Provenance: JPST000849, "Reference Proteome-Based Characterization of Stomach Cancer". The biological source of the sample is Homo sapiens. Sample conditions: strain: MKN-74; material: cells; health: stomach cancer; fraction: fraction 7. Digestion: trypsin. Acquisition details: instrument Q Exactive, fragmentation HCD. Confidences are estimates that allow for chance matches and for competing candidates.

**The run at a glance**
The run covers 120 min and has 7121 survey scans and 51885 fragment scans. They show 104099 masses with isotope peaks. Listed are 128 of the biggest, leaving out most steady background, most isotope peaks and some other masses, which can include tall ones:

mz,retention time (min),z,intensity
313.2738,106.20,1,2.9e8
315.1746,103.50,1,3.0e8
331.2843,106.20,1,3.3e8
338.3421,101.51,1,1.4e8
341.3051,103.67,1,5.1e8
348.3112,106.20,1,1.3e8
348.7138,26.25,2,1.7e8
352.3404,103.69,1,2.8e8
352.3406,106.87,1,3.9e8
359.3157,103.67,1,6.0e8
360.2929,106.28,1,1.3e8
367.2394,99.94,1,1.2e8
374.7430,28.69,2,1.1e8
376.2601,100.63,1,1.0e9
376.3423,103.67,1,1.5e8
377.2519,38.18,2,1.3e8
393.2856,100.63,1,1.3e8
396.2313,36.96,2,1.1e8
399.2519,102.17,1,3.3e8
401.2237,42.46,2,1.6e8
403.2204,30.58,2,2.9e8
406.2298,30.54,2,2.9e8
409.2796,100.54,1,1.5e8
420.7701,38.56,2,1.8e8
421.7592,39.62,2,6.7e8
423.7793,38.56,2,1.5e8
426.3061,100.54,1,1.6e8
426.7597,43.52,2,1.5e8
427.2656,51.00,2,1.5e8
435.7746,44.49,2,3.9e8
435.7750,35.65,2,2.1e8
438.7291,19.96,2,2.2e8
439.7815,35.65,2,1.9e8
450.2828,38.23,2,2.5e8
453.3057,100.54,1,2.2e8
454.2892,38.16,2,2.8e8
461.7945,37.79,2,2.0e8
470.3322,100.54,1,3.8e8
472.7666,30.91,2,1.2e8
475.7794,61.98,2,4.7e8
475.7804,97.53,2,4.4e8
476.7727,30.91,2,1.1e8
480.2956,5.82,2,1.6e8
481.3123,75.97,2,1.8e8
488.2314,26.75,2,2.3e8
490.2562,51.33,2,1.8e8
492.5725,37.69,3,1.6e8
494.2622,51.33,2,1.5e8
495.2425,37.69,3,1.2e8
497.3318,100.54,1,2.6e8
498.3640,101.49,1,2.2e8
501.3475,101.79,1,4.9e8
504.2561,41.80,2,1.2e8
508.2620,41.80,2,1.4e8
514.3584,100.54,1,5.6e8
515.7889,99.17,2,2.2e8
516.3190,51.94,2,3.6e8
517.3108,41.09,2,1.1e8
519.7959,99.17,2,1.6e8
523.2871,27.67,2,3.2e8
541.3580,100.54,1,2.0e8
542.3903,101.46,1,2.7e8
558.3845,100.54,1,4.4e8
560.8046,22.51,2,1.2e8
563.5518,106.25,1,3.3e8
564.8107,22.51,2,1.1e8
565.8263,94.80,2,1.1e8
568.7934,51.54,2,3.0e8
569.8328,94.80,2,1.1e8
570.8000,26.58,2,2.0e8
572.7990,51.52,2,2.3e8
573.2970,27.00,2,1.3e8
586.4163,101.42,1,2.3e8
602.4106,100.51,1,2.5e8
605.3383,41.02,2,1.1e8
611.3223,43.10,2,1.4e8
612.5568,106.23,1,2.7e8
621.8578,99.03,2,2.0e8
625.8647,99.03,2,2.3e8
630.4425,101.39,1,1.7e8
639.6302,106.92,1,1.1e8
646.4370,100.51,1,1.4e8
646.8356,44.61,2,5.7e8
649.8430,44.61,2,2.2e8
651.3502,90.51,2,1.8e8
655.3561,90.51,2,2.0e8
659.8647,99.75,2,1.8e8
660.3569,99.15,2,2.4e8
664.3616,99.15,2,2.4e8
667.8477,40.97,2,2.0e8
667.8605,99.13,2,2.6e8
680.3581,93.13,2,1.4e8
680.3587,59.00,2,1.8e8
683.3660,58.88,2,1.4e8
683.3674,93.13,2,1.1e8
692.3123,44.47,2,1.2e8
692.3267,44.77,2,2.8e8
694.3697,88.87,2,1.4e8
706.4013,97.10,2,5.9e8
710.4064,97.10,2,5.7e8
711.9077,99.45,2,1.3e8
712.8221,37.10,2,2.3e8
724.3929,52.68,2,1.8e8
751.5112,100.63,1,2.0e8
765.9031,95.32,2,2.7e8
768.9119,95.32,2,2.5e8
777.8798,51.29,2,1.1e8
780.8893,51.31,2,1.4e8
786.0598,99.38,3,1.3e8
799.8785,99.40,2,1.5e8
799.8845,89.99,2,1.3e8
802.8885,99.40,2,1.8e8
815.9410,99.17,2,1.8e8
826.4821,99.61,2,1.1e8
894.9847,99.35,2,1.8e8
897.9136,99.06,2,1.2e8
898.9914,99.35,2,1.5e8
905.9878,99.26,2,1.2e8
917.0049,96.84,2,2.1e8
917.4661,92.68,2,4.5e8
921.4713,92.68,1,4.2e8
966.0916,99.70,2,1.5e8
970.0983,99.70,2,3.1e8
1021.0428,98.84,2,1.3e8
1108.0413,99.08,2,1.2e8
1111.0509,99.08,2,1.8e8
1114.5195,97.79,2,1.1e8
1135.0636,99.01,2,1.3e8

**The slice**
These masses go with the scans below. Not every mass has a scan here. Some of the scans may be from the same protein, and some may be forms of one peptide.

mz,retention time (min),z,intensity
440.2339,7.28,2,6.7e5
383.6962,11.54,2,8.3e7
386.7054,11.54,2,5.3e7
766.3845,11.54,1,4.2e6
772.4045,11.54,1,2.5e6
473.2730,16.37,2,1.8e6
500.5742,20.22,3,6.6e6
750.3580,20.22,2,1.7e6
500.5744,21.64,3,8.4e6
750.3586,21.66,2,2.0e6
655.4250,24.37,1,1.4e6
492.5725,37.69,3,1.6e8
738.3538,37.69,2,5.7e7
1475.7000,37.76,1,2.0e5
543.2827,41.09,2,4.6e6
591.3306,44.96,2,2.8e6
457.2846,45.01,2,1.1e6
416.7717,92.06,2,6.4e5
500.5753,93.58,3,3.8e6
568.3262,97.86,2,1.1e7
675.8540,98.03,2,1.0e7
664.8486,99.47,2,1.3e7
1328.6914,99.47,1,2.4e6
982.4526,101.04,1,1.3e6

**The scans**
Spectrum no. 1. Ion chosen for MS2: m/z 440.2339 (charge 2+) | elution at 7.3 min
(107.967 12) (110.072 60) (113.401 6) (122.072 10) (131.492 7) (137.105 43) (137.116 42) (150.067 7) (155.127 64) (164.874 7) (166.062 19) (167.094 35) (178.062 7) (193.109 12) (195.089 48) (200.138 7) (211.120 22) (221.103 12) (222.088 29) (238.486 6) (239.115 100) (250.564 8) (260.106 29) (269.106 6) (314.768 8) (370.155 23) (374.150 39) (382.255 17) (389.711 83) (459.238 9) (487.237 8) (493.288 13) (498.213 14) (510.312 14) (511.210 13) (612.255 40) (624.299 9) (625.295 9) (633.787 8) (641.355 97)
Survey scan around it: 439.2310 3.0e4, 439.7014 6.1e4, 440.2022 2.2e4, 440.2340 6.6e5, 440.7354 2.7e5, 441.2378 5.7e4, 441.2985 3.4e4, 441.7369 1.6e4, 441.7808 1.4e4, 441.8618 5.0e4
Fragment matches: 155.127 = y1 +K[Label:13C(6)15N(2)]; 382.255 = y3 +NI; 510.312 = y4 +Q; 641.355 = y5 +M; 389.711 = y6²⁺ +H; 239.115 = b2 +TH; 370.155 = b3 +M; 498.213 = b4 +Q; 612.255 = b5 +N; 137.116 = y1-H2O; 493.288 = y4-NH3; 221.103 = b2-H2O; 211.120 = a2; 260.106 = MQ internal; 269.106 = HM internal; 374.150 = MQN internal; 487.237 = MQNI internal; 511.210 = HMQN internal; 110.072 = Imm-H
Proposed peptides:
1. THMQNIK[Label:13C(6)15N(2)], probability 0.99
Protein: Septin-9 (SEPTIN9, Q9UHD8)

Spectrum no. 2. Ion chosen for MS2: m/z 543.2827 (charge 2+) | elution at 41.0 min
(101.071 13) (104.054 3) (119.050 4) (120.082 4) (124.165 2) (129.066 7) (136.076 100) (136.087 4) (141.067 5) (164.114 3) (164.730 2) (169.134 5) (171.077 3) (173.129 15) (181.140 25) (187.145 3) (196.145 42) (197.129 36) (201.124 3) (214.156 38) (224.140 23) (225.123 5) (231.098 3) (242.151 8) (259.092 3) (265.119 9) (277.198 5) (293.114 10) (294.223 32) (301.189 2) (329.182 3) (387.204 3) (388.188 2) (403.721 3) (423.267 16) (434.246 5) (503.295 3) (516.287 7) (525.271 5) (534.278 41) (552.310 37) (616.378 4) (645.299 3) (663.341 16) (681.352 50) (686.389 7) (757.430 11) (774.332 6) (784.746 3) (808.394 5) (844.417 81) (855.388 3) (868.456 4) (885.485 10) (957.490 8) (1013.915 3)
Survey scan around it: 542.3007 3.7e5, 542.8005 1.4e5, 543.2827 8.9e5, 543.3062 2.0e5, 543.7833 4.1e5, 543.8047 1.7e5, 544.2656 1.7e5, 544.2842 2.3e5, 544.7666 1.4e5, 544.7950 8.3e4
Fragment matches: 181.140 = y1 +R[Label:13C(6)]; 294.223 = y2 +I; 423.267 = y3 +E; 552.310 = y4 +E; 681.352 = y5 +E; 844.417 = y6 +Y; 242.151 = b2 +QL; 164.114 = y1-NH3; 277.198 = y2-NH3; 663.341 = y5-H2O; 224.140 = b2-H2O; 225.123 = b2-NH3; 387.204 = b3-H2O; 388.188 = b3-NH3; 774.332 = b6-H2O; 101.071 = a1; 214.156 = a2; 534.278 = precursor-H2O²⁺; 231.098 = EE-CO internal; 259.092 = EE internal; 265.119 = YE-CO internal; 293.114 = YE internal; 136.076 = Imm-Y
Proposed peptides:
1. QLYEEEIR[Label:13C(6)], probability 0.99
Protein: Keratin, type II cytoskeletal 8 (KRT8, P05787) (or a close relative)

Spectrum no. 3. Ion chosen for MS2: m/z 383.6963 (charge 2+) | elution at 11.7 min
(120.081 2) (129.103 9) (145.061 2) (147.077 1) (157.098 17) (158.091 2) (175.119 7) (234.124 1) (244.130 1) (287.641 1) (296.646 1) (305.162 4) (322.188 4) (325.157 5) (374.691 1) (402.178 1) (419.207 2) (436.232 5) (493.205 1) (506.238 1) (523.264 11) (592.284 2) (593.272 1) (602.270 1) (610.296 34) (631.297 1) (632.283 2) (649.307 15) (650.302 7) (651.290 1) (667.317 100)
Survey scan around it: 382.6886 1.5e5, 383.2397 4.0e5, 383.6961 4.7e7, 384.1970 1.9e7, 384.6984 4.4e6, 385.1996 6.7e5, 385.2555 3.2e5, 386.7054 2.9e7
Fragment matches: 175.119 = y1 +R; 322.188 = y2 +F; 436.232 = y3 +N; 523.264 = y4 +S; 610.296 = y5 +S; 667.317 = y6 +G; 157.098 = b2 +VG; 244.130 = b3 +S; 158.091 = y1-NH3; 305.162 = y2-NH3; 419.207 = y3-NH3; 506.238 = y4-NH3; 593.272 = y5-NH3; 296.646 = y5-H2O²⁺; 649.307 = y6-H2O; 325.157 = y6-H2O²⁺; 129.103 = a2; 374.691 = precursor-H2O²⁺; 145.061 = GS internal; 120.081 = Imm-F
Proposed peptides:
1. VGSSNFR, probability 0.99
Protein: Keratin, type II cytoskeletal 8 (KRT8, P05787) (or a close relative)

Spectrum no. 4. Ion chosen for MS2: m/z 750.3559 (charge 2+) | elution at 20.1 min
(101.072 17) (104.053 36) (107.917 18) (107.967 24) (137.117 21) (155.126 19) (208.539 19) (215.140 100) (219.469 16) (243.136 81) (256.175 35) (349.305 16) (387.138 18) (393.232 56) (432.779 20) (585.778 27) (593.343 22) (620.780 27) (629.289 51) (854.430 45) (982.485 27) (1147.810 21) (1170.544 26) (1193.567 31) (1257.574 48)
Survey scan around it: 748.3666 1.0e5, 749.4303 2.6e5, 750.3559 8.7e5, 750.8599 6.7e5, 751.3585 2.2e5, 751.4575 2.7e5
Fragment matches: 155.126 = y1 +K[Label:13C(6)15N(2)]; 256.175 = y2 +T; 393.232 = y3 +H; 593.343 = y5 +SI; 854.430 = y7 +NM[Oxidation]; 982.485 = y8 +Q; 1170.544 = y10 +GM; 585.778 = y10²⁺; 1257.574 = y11 +S; 629.289 = y11²⁺; 243.136 = b2 +LE; 137.117 = y1-H2O; 620.780 = y11-NH3²⁺; 215.140 = a2; 101.072 = Imm-Q; 104.053 = Imm-M
Proposed peptides:
1. LESGMQNM[Oxidation]SIHTK[Label:13C(6)15N(2)], probability 0.99
Protein: Keratin, type II cytoskeletal 8 (KRT8, P05787) (or a close relative)

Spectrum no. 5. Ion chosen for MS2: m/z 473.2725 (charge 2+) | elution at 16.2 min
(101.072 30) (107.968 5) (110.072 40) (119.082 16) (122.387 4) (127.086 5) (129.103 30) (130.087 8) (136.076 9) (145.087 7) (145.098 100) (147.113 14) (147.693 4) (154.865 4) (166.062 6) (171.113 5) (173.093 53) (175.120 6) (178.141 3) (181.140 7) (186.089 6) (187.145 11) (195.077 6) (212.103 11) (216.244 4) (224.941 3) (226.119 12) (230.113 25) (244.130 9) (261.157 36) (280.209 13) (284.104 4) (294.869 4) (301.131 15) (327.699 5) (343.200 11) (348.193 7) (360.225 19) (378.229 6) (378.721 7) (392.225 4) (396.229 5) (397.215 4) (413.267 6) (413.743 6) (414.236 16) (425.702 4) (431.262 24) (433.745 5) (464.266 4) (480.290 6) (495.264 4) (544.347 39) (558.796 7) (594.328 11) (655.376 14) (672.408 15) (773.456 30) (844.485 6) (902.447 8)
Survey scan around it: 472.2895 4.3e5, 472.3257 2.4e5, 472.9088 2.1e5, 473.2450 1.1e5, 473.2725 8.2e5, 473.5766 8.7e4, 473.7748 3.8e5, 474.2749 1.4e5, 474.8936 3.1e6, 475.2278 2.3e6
Fragment matches: 147.113 = y1 +K; 261.157 = y2 +N; 360.225 = y3 +V; 431.262 = y4 +A; 544.347 = y5 +L; 672.408 = y6 +Q; 773.456 = y7 +T; 844.485 = y8 +A; 173.093 = b2 +TA; 129.103 = y1-H2O; 130.087 = y1-NH3; 244.130 = y2-NH3; 343.200 = y3-NH3; 414.236 = y4-NH3; 655.376 = y6-NH3; 378.229 = y7-H2O²⁺; 378.721 = y7-NH3²⁺; 413.743 = y8-H2O²⁺; 145.098 = a2; 464.266 = precursor-H2O²⁺; 171.113 = AV internal; 212.103 = TQ-H2O internal; 230.113 = TQ internal; 101.072 = Imm-Q
Proposed peptides:
1. TATQLAVNK, probability 0.99
Protein: T-complex protein 1 subunit eta (CCT7, Q99832)

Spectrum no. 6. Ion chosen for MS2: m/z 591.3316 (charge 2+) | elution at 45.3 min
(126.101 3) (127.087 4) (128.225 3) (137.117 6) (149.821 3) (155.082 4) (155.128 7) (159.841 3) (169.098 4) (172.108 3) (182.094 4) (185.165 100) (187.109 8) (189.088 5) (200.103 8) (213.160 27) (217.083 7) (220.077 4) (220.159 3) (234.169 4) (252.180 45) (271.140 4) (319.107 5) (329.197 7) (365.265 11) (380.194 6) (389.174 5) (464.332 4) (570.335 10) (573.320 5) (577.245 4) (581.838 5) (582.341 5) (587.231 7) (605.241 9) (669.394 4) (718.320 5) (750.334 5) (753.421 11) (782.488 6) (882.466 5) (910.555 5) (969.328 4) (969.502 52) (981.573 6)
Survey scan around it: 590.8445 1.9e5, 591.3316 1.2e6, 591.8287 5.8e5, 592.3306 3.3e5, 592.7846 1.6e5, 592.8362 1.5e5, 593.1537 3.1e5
Fragment matches: 155.128 = y1 +K[Label:13C(6)15N(2)]; 252.180 = y2 +P; 365.265 = y3 +L; 464.332 = y4 +V; 753.421 = y7 +SSD; 882.466 = y8 +E; 969.502 = y9 +S; 213.160 = b2 +LV; 718.320 = b7; 137.117 = y1-H2O; 234.169 = y2-H2O; 185.165 = a2; 169.098 = VS-H2O internal; 187.109 = VS internal; 189.088 = SE-CO internal; 217.083 = SE internal
Proposed peptides:
1. LVSESSDVLPK[Label:13C(6)15N(2)], probability 0.99
Protein: Keratin, type II cytoskeletal 8 (KRT8, P05787) (or a close relative)

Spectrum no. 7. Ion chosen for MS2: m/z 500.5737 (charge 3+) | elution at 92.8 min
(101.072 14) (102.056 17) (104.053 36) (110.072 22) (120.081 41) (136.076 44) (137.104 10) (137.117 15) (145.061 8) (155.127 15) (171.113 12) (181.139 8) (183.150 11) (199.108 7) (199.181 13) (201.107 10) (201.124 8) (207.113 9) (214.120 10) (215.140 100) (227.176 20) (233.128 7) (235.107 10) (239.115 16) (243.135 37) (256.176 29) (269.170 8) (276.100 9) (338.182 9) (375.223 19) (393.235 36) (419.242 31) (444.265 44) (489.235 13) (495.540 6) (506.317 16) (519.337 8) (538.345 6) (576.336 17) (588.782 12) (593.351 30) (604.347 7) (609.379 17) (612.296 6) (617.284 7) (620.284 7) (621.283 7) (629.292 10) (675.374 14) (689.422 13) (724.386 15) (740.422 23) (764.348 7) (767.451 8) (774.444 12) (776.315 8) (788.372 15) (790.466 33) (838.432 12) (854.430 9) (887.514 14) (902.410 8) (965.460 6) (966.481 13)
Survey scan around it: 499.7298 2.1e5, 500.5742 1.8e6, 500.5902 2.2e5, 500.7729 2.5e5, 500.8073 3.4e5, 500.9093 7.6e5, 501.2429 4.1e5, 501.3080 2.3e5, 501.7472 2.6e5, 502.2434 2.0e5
The same neutral mass as scan 4, in a different charge state, but 73 min later. A modification may sit on another residue here, which would move the fragments between the two sites. Recurring here: scan 4's b2, y1, y2, y3, y5 and y11²⁺.
Fragment matches: 155.127 = y1 +K[Label:13C(6)15N(2)]; 256.176 = y2 +T; 393.235 = y3 +H; 506.317 = y4 +I; 593.351 = y5 +S; 724.386 = y6 +M; 838.432 = y7 +N; 966.481 = y8 +Q; 629.292 = y11²⁺ +SGM[Oxidation]; 243.135 = b2 +LE; 776.315 = b7; 137.117 = y1-H2O; 375.223 = y3-H2O; 620.284 = y11-H2O²⁺; 215.140 = a2; 338.182 = SIH internal; 101.072 = Imm-Q; 102.056 = Imm-E; 104.053 = Imm-M; 110.072 = Imm-H
Proposed peptides:
1. LESGM[Oxidation]QNMSIHTK[Label:13C(6)15N(2)], probability 0.95
Protein: Keratin, type II cytoskeletal 8 (KRT8, P05787) (or a close relative)

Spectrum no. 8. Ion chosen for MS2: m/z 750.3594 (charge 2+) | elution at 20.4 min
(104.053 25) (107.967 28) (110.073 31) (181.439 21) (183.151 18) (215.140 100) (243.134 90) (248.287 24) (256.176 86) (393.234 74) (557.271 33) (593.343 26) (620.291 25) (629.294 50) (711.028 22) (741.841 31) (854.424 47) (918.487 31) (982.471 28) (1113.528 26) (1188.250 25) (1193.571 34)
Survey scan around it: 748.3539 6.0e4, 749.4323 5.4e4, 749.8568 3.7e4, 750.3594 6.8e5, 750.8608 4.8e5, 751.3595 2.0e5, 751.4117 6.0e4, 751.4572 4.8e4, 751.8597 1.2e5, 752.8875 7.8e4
Same neutral mass as scan 7, at another charge, but 72 min earlier. A modification may sit on another residue here, which would move the fragments between the two sites. The peaks in common include that scan's b2, y2, y3, y5 and y11²⁺.
Fragment matches: 256.176 = y2 +TK[Label:13C(6)15N(2)]; 393.234 = y3 +H; 593.343 = y5 +SI; 854.424 = y7 +NM[Oxidation]; 982.471 = y8 +Q; 1113.528 = y9 +M; 557.271 = y9²⁺; 629.294 = y11²⁺ +SG; 243.134 = b2 +LE; 918.487 = y8-CH4SO; 620.291 = y11-H2O²⁺; 215.140 = a2; 741.841 = precursor-NH3²⁺; 104.053 = Imm-M; 110.073 = Imm-H
Proposed peptides:
1. LESGMQNM[Oxidation]SIHTK[Label:13C(6)15N(2)], probability 0.98
Protein: Keratin, type II cytoskeletal 8 (KRT8, P05787) (or a close relative)

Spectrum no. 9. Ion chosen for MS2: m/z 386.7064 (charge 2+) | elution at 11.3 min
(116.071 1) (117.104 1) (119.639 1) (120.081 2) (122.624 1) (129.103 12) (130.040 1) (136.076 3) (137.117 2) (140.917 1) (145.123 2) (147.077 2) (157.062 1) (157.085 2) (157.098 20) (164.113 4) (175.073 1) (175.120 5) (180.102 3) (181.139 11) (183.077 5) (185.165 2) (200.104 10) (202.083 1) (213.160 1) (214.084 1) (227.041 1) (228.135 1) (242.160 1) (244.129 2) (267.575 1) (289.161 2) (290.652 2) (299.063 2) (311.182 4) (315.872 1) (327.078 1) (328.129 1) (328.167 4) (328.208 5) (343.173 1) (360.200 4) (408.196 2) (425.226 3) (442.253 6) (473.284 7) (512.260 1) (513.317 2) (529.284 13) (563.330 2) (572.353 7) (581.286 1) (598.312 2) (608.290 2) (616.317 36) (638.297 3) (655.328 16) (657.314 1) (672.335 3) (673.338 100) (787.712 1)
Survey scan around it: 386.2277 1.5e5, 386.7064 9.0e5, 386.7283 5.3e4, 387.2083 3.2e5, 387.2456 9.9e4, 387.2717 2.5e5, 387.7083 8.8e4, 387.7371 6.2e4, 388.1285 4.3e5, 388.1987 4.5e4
Against scan 3, this peptide measures about 6.02 Da heavier. Shared peaks include that scan's b2 and b3. Moved by the same mass: scan 3's y1 to 181.139, y2 to 328.208, y3 to 442.253, y4 to 529.284, y5 to 616.317.
Fragment matches: 181.139 = y1 +R[Label:13C(6)]; 328.208 = y2 +F; 442.253 = y3 +N; 529.284 = y4 +S; 616.317 = y5 +S; 673.338 = y6 +G; 157.098 = b2 +VG; 244.129 = b3 +S; 164.113 = y1-NH3; 311.182 = y2-NH3; 425.226 = y3-NH3; 512.260 = y4-NH3; 655.328 = y6-H2O; 328.167 = y6-H2O²⁺; 129.103 = a2; 147.077 = SS-CO internal; 157.062 = SS-H2O internal; 175.073 = SS internal; 202.083 = SN internal; 120.081 = Imm-F
Proposed peptides:
1. VGSSNFR[Label:13C(6)], probability 0.99
Protein: Keratin, type II cytoskeletal 8 (KRT8, P05787) (or a close relative)

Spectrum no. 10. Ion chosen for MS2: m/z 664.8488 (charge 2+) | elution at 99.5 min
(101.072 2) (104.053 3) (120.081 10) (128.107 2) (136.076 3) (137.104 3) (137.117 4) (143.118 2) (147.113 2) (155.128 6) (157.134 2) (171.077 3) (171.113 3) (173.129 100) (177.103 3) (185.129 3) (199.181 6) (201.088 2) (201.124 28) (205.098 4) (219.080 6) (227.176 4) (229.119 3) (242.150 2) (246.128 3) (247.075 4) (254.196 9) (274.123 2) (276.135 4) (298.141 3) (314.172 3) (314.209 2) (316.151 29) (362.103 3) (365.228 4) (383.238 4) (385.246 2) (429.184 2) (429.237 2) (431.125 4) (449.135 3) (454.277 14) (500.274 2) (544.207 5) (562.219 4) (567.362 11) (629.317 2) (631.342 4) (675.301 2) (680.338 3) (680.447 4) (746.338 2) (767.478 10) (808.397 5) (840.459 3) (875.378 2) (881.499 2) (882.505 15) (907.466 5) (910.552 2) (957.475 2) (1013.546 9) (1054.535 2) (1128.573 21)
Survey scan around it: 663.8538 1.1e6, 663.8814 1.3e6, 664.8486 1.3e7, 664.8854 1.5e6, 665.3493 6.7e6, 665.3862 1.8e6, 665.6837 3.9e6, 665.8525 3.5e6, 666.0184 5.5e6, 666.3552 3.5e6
Fragment matches: 155.128 = y1 +K[Label:13C(6)15N(2)]; 254.196 = y2 +V; 383.238 = y3 +E; 454.277 = y4 +A; 567.362 = y5 +I; 680.447 = y6 +I; 767.478 = y7 +S; 882.505 = y8 +D; 1013.546 = y9 +M; 1128.573 = y10 +D; 201.124 = b2 +SL; 316.151 = b3 +D; 562.219 = b5 +MD; 137.117 = y1-H2O; 365.228 = y3-H2O; 298.141 = b3-H2O; 429.184 = b4-H2O; 544.207 = b5-H2O; 173.129 = a2; 157.134 = IA-CO internal; 185.129 = IA internal; 199.181 = II-CO internal; 201.088 = AE internal; 219.080 = DM-CO internal; 227.176 = II internal; 229.119 = LD internal; 247.075 = DM internal; 314.172 = IAE internal; 314.209 = SII internal; 362.103 = DMD internal; 385.246 = SIIA internal; 429.237 = DSII internal; 449.135 = DMDS internal; 104.053 = Imm-M
Proposed peptides:
1. SLDMDSIIAEVK[Label:13C(6)15N(2)], probability 0.99
Protein: Keratin, type II cytoskeletal 8 (KRT8, P05787) (or a close relative)

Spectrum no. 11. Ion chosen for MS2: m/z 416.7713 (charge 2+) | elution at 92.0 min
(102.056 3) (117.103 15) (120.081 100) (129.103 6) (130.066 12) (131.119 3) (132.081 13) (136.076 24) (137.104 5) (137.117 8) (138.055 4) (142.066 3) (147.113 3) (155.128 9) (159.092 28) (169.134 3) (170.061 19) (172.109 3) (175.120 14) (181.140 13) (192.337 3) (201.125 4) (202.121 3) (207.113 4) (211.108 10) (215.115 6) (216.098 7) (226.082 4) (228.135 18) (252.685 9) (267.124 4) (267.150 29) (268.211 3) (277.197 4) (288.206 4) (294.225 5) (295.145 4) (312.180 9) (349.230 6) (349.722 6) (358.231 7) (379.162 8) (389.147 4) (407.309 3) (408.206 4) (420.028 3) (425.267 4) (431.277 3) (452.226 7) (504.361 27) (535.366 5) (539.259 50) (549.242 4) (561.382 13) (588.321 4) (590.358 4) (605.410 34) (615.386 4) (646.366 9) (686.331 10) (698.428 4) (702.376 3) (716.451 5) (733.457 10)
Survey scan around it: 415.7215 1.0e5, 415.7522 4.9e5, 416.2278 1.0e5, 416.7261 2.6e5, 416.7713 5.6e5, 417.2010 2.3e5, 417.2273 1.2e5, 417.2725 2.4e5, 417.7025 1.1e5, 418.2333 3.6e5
Fragment matches: 181.140 = y1 +R[Label:13C(6)]; 294.225 = y2 +L; 407.309 = y3 +L; 504.361 = y4 +P; 252.685 = y4²⁺; 605.410 = y5 +T; 228.135 = b2 +VQ; 277.197 = y2-NH3; 358.231 = y6-H2O²⁺; 211.108 = b2-NH3
Proposed peptides:
1. VQTPLLR[Label:13C(6)], probability 0.99
Protein: Septin-9 (SEPTIN9, Q9UHD8)

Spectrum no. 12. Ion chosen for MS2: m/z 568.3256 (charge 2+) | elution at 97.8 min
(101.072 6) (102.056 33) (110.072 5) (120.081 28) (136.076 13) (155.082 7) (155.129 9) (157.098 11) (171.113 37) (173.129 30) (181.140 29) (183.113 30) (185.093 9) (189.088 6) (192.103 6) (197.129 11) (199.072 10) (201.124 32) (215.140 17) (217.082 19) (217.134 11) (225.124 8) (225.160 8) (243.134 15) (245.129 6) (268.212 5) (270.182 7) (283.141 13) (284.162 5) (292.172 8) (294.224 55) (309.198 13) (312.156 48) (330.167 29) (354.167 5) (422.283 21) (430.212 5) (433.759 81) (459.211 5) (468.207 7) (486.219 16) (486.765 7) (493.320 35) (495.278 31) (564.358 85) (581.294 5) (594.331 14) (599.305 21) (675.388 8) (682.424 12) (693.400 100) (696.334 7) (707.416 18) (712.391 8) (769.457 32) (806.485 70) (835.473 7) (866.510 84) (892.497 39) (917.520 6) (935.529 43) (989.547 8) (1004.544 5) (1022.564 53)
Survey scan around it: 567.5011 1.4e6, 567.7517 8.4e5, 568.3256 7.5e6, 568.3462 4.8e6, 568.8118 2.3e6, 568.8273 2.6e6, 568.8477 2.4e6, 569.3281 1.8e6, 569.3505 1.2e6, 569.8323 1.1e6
Fragment matches: 181.140 = y1 +R[Label:13C(6)]; 309.198 = y2 +Q; 422.283 = y3 +L; 493.320 = y4 +A; 564.358 = y5 +A; 693.400 = y6 +E; 806.485 = y7 +L; 935.529 = y8 +E; 1022.564 = y9 +S; 201.124 = b2 +LS; 330.167 = b3 +E; 292.172 = y2-NH3; 675.388 = y6-H2O; 917.520 = y8-H2O; 1004.544 = y9-H2O; 183.113 = b2-H2O; 312.156 = b3-H2O; 173.129 = a2; 189.088 = SE-CO internal; 199.072 = SE-H2O internal; 215.140 = EL-CO internal; 217.082 = SE internal; 225.124 = EL-H2O internal; 243.134 = EL internal; 459.211 = SELE internal; 101.072 = Imm-Q; 102.056 = Imm-E
Proposed peptides:
1. LSELEAALQR[Label:13C(6)], probability 0.99
Protein: Keratin, type II cytoskeletal 8 (KRT8, P05787) (or a close relative)

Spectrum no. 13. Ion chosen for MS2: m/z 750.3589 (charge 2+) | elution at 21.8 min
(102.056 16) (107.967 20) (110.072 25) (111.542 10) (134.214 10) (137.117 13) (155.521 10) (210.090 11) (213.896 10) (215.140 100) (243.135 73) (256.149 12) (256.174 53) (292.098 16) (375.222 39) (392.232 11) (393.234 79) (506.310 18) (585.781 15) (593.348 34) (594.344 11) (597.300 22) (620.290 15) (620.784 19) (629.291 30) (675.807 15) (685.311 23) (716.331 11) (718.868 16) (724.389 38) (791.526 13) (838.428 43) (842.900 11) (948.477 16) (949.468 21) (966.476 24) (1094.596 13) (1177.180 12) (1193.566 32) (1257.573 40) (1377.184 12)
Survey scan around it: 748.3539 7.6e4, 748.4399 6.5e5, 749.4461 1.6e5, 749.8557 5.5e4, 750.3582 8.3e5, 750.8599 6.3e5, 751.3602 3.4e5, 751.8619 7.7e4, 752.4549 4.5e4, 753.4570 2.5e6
The same precursor as scan 8. A modification may sit on another residue here, which would move the fragments between the two sites. Recurring here: that scan's b2, y2, y3, y5 and y11²⁺.
Fragment matches: 256.174 = y2 +TK[Label:13C(6)15N(2)]; 393.234 = y3 +H; 506.310 = y4 +I; 593.348 = y5 +S; 724.389 = y6 +M; 838.428 = y7 +N; 966.476 = y8 +Q; 585.781 = y10²⁺ +GM[Oxidation]; 1257.573 = y11 +S; 629.291 = y11²⁺; 243.135 = b2 +LE; 137.117 = y1-H2O; 375.222 = y3-H2O; 948.477 = y8-H2O; 949.468 = y8-NH3; 620.290 = y11-H2O²⁺; 620.784 = y11-NH3²⁺; 215.140 = a2; 292.098 = SGM[Oxidation] internal; 102.056 = Imm-E; 110.072 = Imm-H
Proposed peptides:
1. LESGM[Oxidation]QNMSIHTK[Label:13C(6)15N(2)], probability 0.99
Protein: Keratin, type II cytoskeletal 8 (KRT8, P05787) (or a close relative)

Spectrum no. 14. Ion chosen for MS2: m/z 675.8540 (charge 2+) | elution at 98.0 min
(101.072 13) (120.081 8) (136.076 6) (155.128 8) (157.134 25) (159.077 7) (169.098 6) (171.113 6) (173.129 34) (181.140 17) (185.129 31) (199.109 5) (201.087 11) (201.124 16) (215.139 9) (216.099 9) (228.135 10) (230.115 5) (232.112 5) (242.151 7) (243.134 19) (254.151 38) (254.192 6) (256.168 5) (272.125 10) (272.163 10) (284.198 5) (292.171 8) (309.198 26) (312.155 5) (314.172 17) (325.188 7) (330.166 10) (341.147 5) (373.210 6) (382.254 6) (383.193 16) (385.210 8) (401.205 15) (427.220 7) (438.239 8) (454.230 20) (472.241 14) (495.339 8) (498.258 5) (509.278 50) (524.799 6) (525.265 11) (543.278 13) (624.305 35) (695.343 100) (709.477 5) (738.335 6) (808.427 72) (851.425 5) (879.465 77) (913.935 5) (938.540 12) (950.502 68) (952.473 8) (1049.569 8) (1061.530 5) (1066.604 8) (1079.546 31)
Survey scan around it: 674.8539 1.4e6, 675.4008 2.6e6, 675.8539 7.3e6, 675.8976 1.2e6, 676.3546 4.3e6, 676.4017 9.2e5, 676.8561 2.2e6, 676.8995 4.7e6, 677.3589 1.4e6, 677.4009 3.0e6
Fragment matches: 181.140 = y1 +R[Label:13C(6)]; 309.198 = y2 +Q; 438.239 = y3 +E; 509.278 = y4 +A; 624.305 = y5 +D; 695.343 = y6 +A; 808.427 = y7 +I; 879.465 = y8 +A; 950.502 = y9 +A; 1079.546 = y10 +E; 159.077 = b2 +AS; 272.163 = b3 +L; 401.205 = b4 +E; 472.241 = b5 +A; 543.278 = b6 +A; 292.171 = y2-NH3; 1061.530 = y10-H2O; 254.151 = b3-H2O; 383.193 = b4-H2O; 454.230 = b5-H2O; 525.265 = b6-H2O; 373.210 = a4; 157.134 = AI-CO internal; 173.129 = SL-CO internal; 185.129 = AI internal; 201.087 = EA internal; 201.124 = SL internal; 215.139 = LE-CO internal; 243.134 = LE internal; 256.168 = AAI internal; 272.125 = EAA internal; 312.155 = SLE-H2O internal; 314.172 = LEA internal; 330.166 = SLE internal; 385.210 = LEAA internal; 101.072 = Imm-Q
Proposed peptides:
1. ASLEAAIADAEQR[Label:13C(6)], probability 0.99
Protein: Keratin, type II cytoskeletal 8 (KRT8, P05787) (or a close relative)

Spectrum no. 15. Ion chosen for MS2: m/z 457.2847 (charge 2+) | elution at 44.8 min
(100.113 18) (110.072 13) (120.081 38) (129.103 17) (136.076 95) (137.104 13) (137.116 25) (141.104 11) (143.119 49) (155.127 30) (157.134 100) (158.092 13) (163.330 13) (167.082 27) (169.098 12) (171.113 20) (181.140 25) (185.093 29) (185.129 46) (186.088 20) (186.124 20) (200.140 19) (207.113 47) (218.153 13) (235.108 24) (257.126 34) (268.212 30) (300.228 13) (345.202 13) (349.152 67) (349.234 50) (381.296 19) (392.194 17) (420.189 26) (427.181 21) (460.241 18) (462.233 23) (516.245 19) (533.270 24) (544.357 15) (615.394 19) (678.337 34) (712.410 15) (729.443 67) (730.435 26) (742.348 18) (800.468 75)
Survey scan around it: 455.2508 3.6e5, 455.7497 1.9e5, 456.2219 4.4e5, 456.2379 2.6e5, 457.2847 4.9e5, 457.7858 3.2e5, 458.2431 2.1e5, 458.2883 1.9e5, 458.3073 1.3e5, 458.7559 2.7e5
Fragment matches: 155.127 = y1 +K[Label:13C(6)15N(2)]; 268.212 = y2 +I; 381.296 = y3 +I; 544.357 = y4 +Y; 615.394 = y5 +A; 729.443 = y6 +N; 800.468 = y7 +A; 185.129 = b2 +IA; 533.270 = b5 +NAY; 137.116 = y1-H2O; 712.410 = y6-NH3; 516.245 = b5-NH3; 157.134 = a2; 158.092 = AN-CO internal; 186.088 = AN internal; 207.113 = AY-CO internal; 235.108 = AY internal; 257.126 = ANA internal; 349.152 = NAY internal; 420.189 = ANAY internal; 462.233 = NAYI internal; 136.076 = Imm-Y
Proposed peptides:
1. IANAYIIK[Label:13C(6)15N(2)], probability 0.99
Protein: Regulator of microtubule dynamics protein 1 (RMDN1, Q96DB5)

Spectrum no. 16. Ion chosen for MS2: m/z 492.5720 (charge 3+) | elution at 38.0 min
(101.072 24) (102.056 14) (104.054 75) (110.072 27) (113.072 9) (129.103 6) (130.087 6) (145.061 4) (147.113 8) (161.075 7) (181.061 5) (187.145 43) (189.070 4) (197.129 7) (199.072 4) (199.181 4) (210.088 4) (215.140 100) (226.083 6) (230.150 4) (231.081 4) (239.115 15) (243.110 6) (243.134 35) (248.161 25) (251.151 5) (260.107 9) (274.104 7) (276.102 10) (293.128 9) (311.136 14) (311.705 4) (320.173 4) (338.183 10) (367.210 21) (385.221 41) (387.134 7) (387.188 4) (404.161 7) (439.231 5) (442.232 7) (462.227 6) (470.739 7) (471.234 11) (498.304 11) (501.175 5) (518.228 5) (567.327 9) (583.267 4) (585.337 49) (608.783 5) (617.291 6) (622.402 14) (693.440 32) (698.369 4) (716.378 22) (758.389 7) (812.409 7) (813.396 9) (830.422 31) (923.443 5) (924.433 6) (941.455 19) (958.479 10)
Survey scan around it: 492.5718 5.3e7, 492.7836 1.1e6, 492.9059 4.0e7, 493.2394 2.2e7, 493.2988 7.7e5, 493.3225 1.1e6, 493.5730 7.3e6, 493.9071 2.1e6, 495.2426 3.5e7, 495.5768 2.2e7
Against scan 4, this peptide measures about 24.00 Da lighter. The peaks in common include that scan's b2. Moved by the same mass, divided by the ion's charge: scan 4's y7 to 830.422, y8 to 958.479, y11²⁺ to 617.291.
Fragment matches: 147.113 = y1 +K; 248.161 = y2 +T; 385.221 = y3 +H; 498.304 = y4 +I; 585.337 = y5 +S; 716.378 = y6 +M; 830.422 = y7 +N; 958.479 = y8 +Q; 617.291 = y11²⁺ +SGM; 243.134 = b2 +LE; 387.188 = b4 +SG; 518.228 = b5 +M; 129.103 = y1-H2O; 130.087 = y1-NH3; 230.150 = y2-H2O; 367.210 = y3-H2O; 567.327 = y5-H2O; 698.369 = y6-H2O; 812.409 = y7-H2O; 813.396 = y7-NH3; 941.455 = y8-NH3; 470.739 = y8-H2O²⁺; 471.234 = y8-NH3²⁺; 608.783 = y11-NH3²⁺; 215.140 = a2; 145.061 = SG internal; 161.075 = GM-CO internal; 189.070 = GM internal; 239.115 = HT internal; 243.110 = QN internal; 251.151 = IH internal; 260.107 = MQ internal; 274.104 = ESG internal; 276.102 = SGM internal; 320.173 = SIH-H2O internal; 338.183 = SIH internal; 404.161 = SGMQ internal; 439.231 = SIHT internal; 101.072 = Imm-Q; 102.056 = Imm-E; 104.054 = Imm-M; 110.072 = Imm-H
Proposed peptides:
1. LESGMQNMSIHTK, probability 0.99
Protein: Keratin, type II cytoskeletal 8 (KRT8, P05787) (or a close relative)

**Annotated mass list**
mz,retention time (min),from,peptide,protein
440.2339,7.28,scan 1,THMQNIK[Label:13C(6)15N(2)],SEPTIN9
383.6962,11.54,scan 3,VGSSNFR,KRT8 (or a close relative)
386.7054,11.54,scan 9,VGSSNFR[Label:13C(6)],KRT8 (or a close relative)
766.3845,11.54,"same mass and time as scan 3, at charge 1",VGSSNFR,KRT8 (or a close relative)
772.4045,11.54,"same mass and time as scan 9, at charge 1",VGSSNFR[Label:13C(6)],KRT8 (or a close relative)
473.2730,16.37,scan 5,TATQLAVNK,CCT7
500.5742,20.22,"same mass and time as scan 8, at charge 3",LESGMQNM[Oxidation]SIHTK[Label:13C(6)15N(2)],KRT8 (or a close relative)
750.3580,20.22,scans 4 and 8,LESGMQNM[Oxidation]SIHTK[Label:13C(6)15N(2)],KRT8 (or a close relative)
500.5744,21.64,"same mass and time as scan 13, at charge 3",LESGM[Oxidation]QNMSIHTK[Label:13C(6)15N(2)],KRT8 (or a close relative)
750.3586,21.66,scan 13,LESGM[Oxidation]QNMSIHTK[Label:13C(6)15N(2)],KRT8 (or a close relative)
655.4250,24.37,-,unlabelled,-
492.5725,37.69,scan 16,LESGMQNMSIHTK,KRT8 (or a close relative)
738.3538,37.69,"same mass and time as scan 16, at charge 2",LESGMQNMSIHTK,KRT8 (or a close relative)
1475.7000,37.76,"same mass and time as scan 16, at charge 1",LESGMQNMSIHTK,KRT8 (or a close relative)
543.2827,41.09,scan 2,QLYEEEIR[Label:13C(6)],KRT8 (or a close relative)
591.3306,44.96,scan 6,LVSESSDVLPK[Label:13C(6)15N(2)],KRT8 (or a close relative)
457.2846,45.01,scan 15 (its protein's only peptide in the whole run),IANAYIIK[Label:13C(6)15N(2)],RMDN1 (rests on one peptide)
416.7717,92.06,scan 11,VQTPLLR[Label:13C(6)],SEPTIN9
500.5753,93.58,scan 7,LESGM[Oxidation]QNMSIHTK[Label:13C(6)15N(2)],KRT8 (or a close relative)
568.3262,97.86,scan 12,LSELEAALQR[Label:13C(6)],KRT8 (or a close relative)
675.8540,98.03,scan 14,ASLEAAIADAEQR[Label:13C(6)],KRT8 (or a close relative)
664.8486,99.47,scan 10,SLDMDSIIAEVK[Label:13C(6)15N(2)],KRT8 (or a close relative)
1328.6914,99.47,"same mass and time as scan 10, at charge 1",SLDMDSIIAEVK[Label:13C(6)15N(2)],KRT8 (or a close relative)
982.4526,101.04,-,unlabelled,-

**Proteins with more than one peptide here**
- Scans 1 and 11: 2 peptides of Septin-9 (SEPTIN9, Q9UHD8). These scans cover residues 47-53 and 543-549 of its 586 residues.
- Scans 2, 3, 4, 6, 7, 8, 9, 10, 12, 13, 14 and 16: 7 peptides of Keratin, type II cytoskeletal 8 (KRT8, P05787). These scans cover residues 41-47, 226-233, 253-264, 329-341, 353-362, 402-414 and 473-483 of its 483 residues.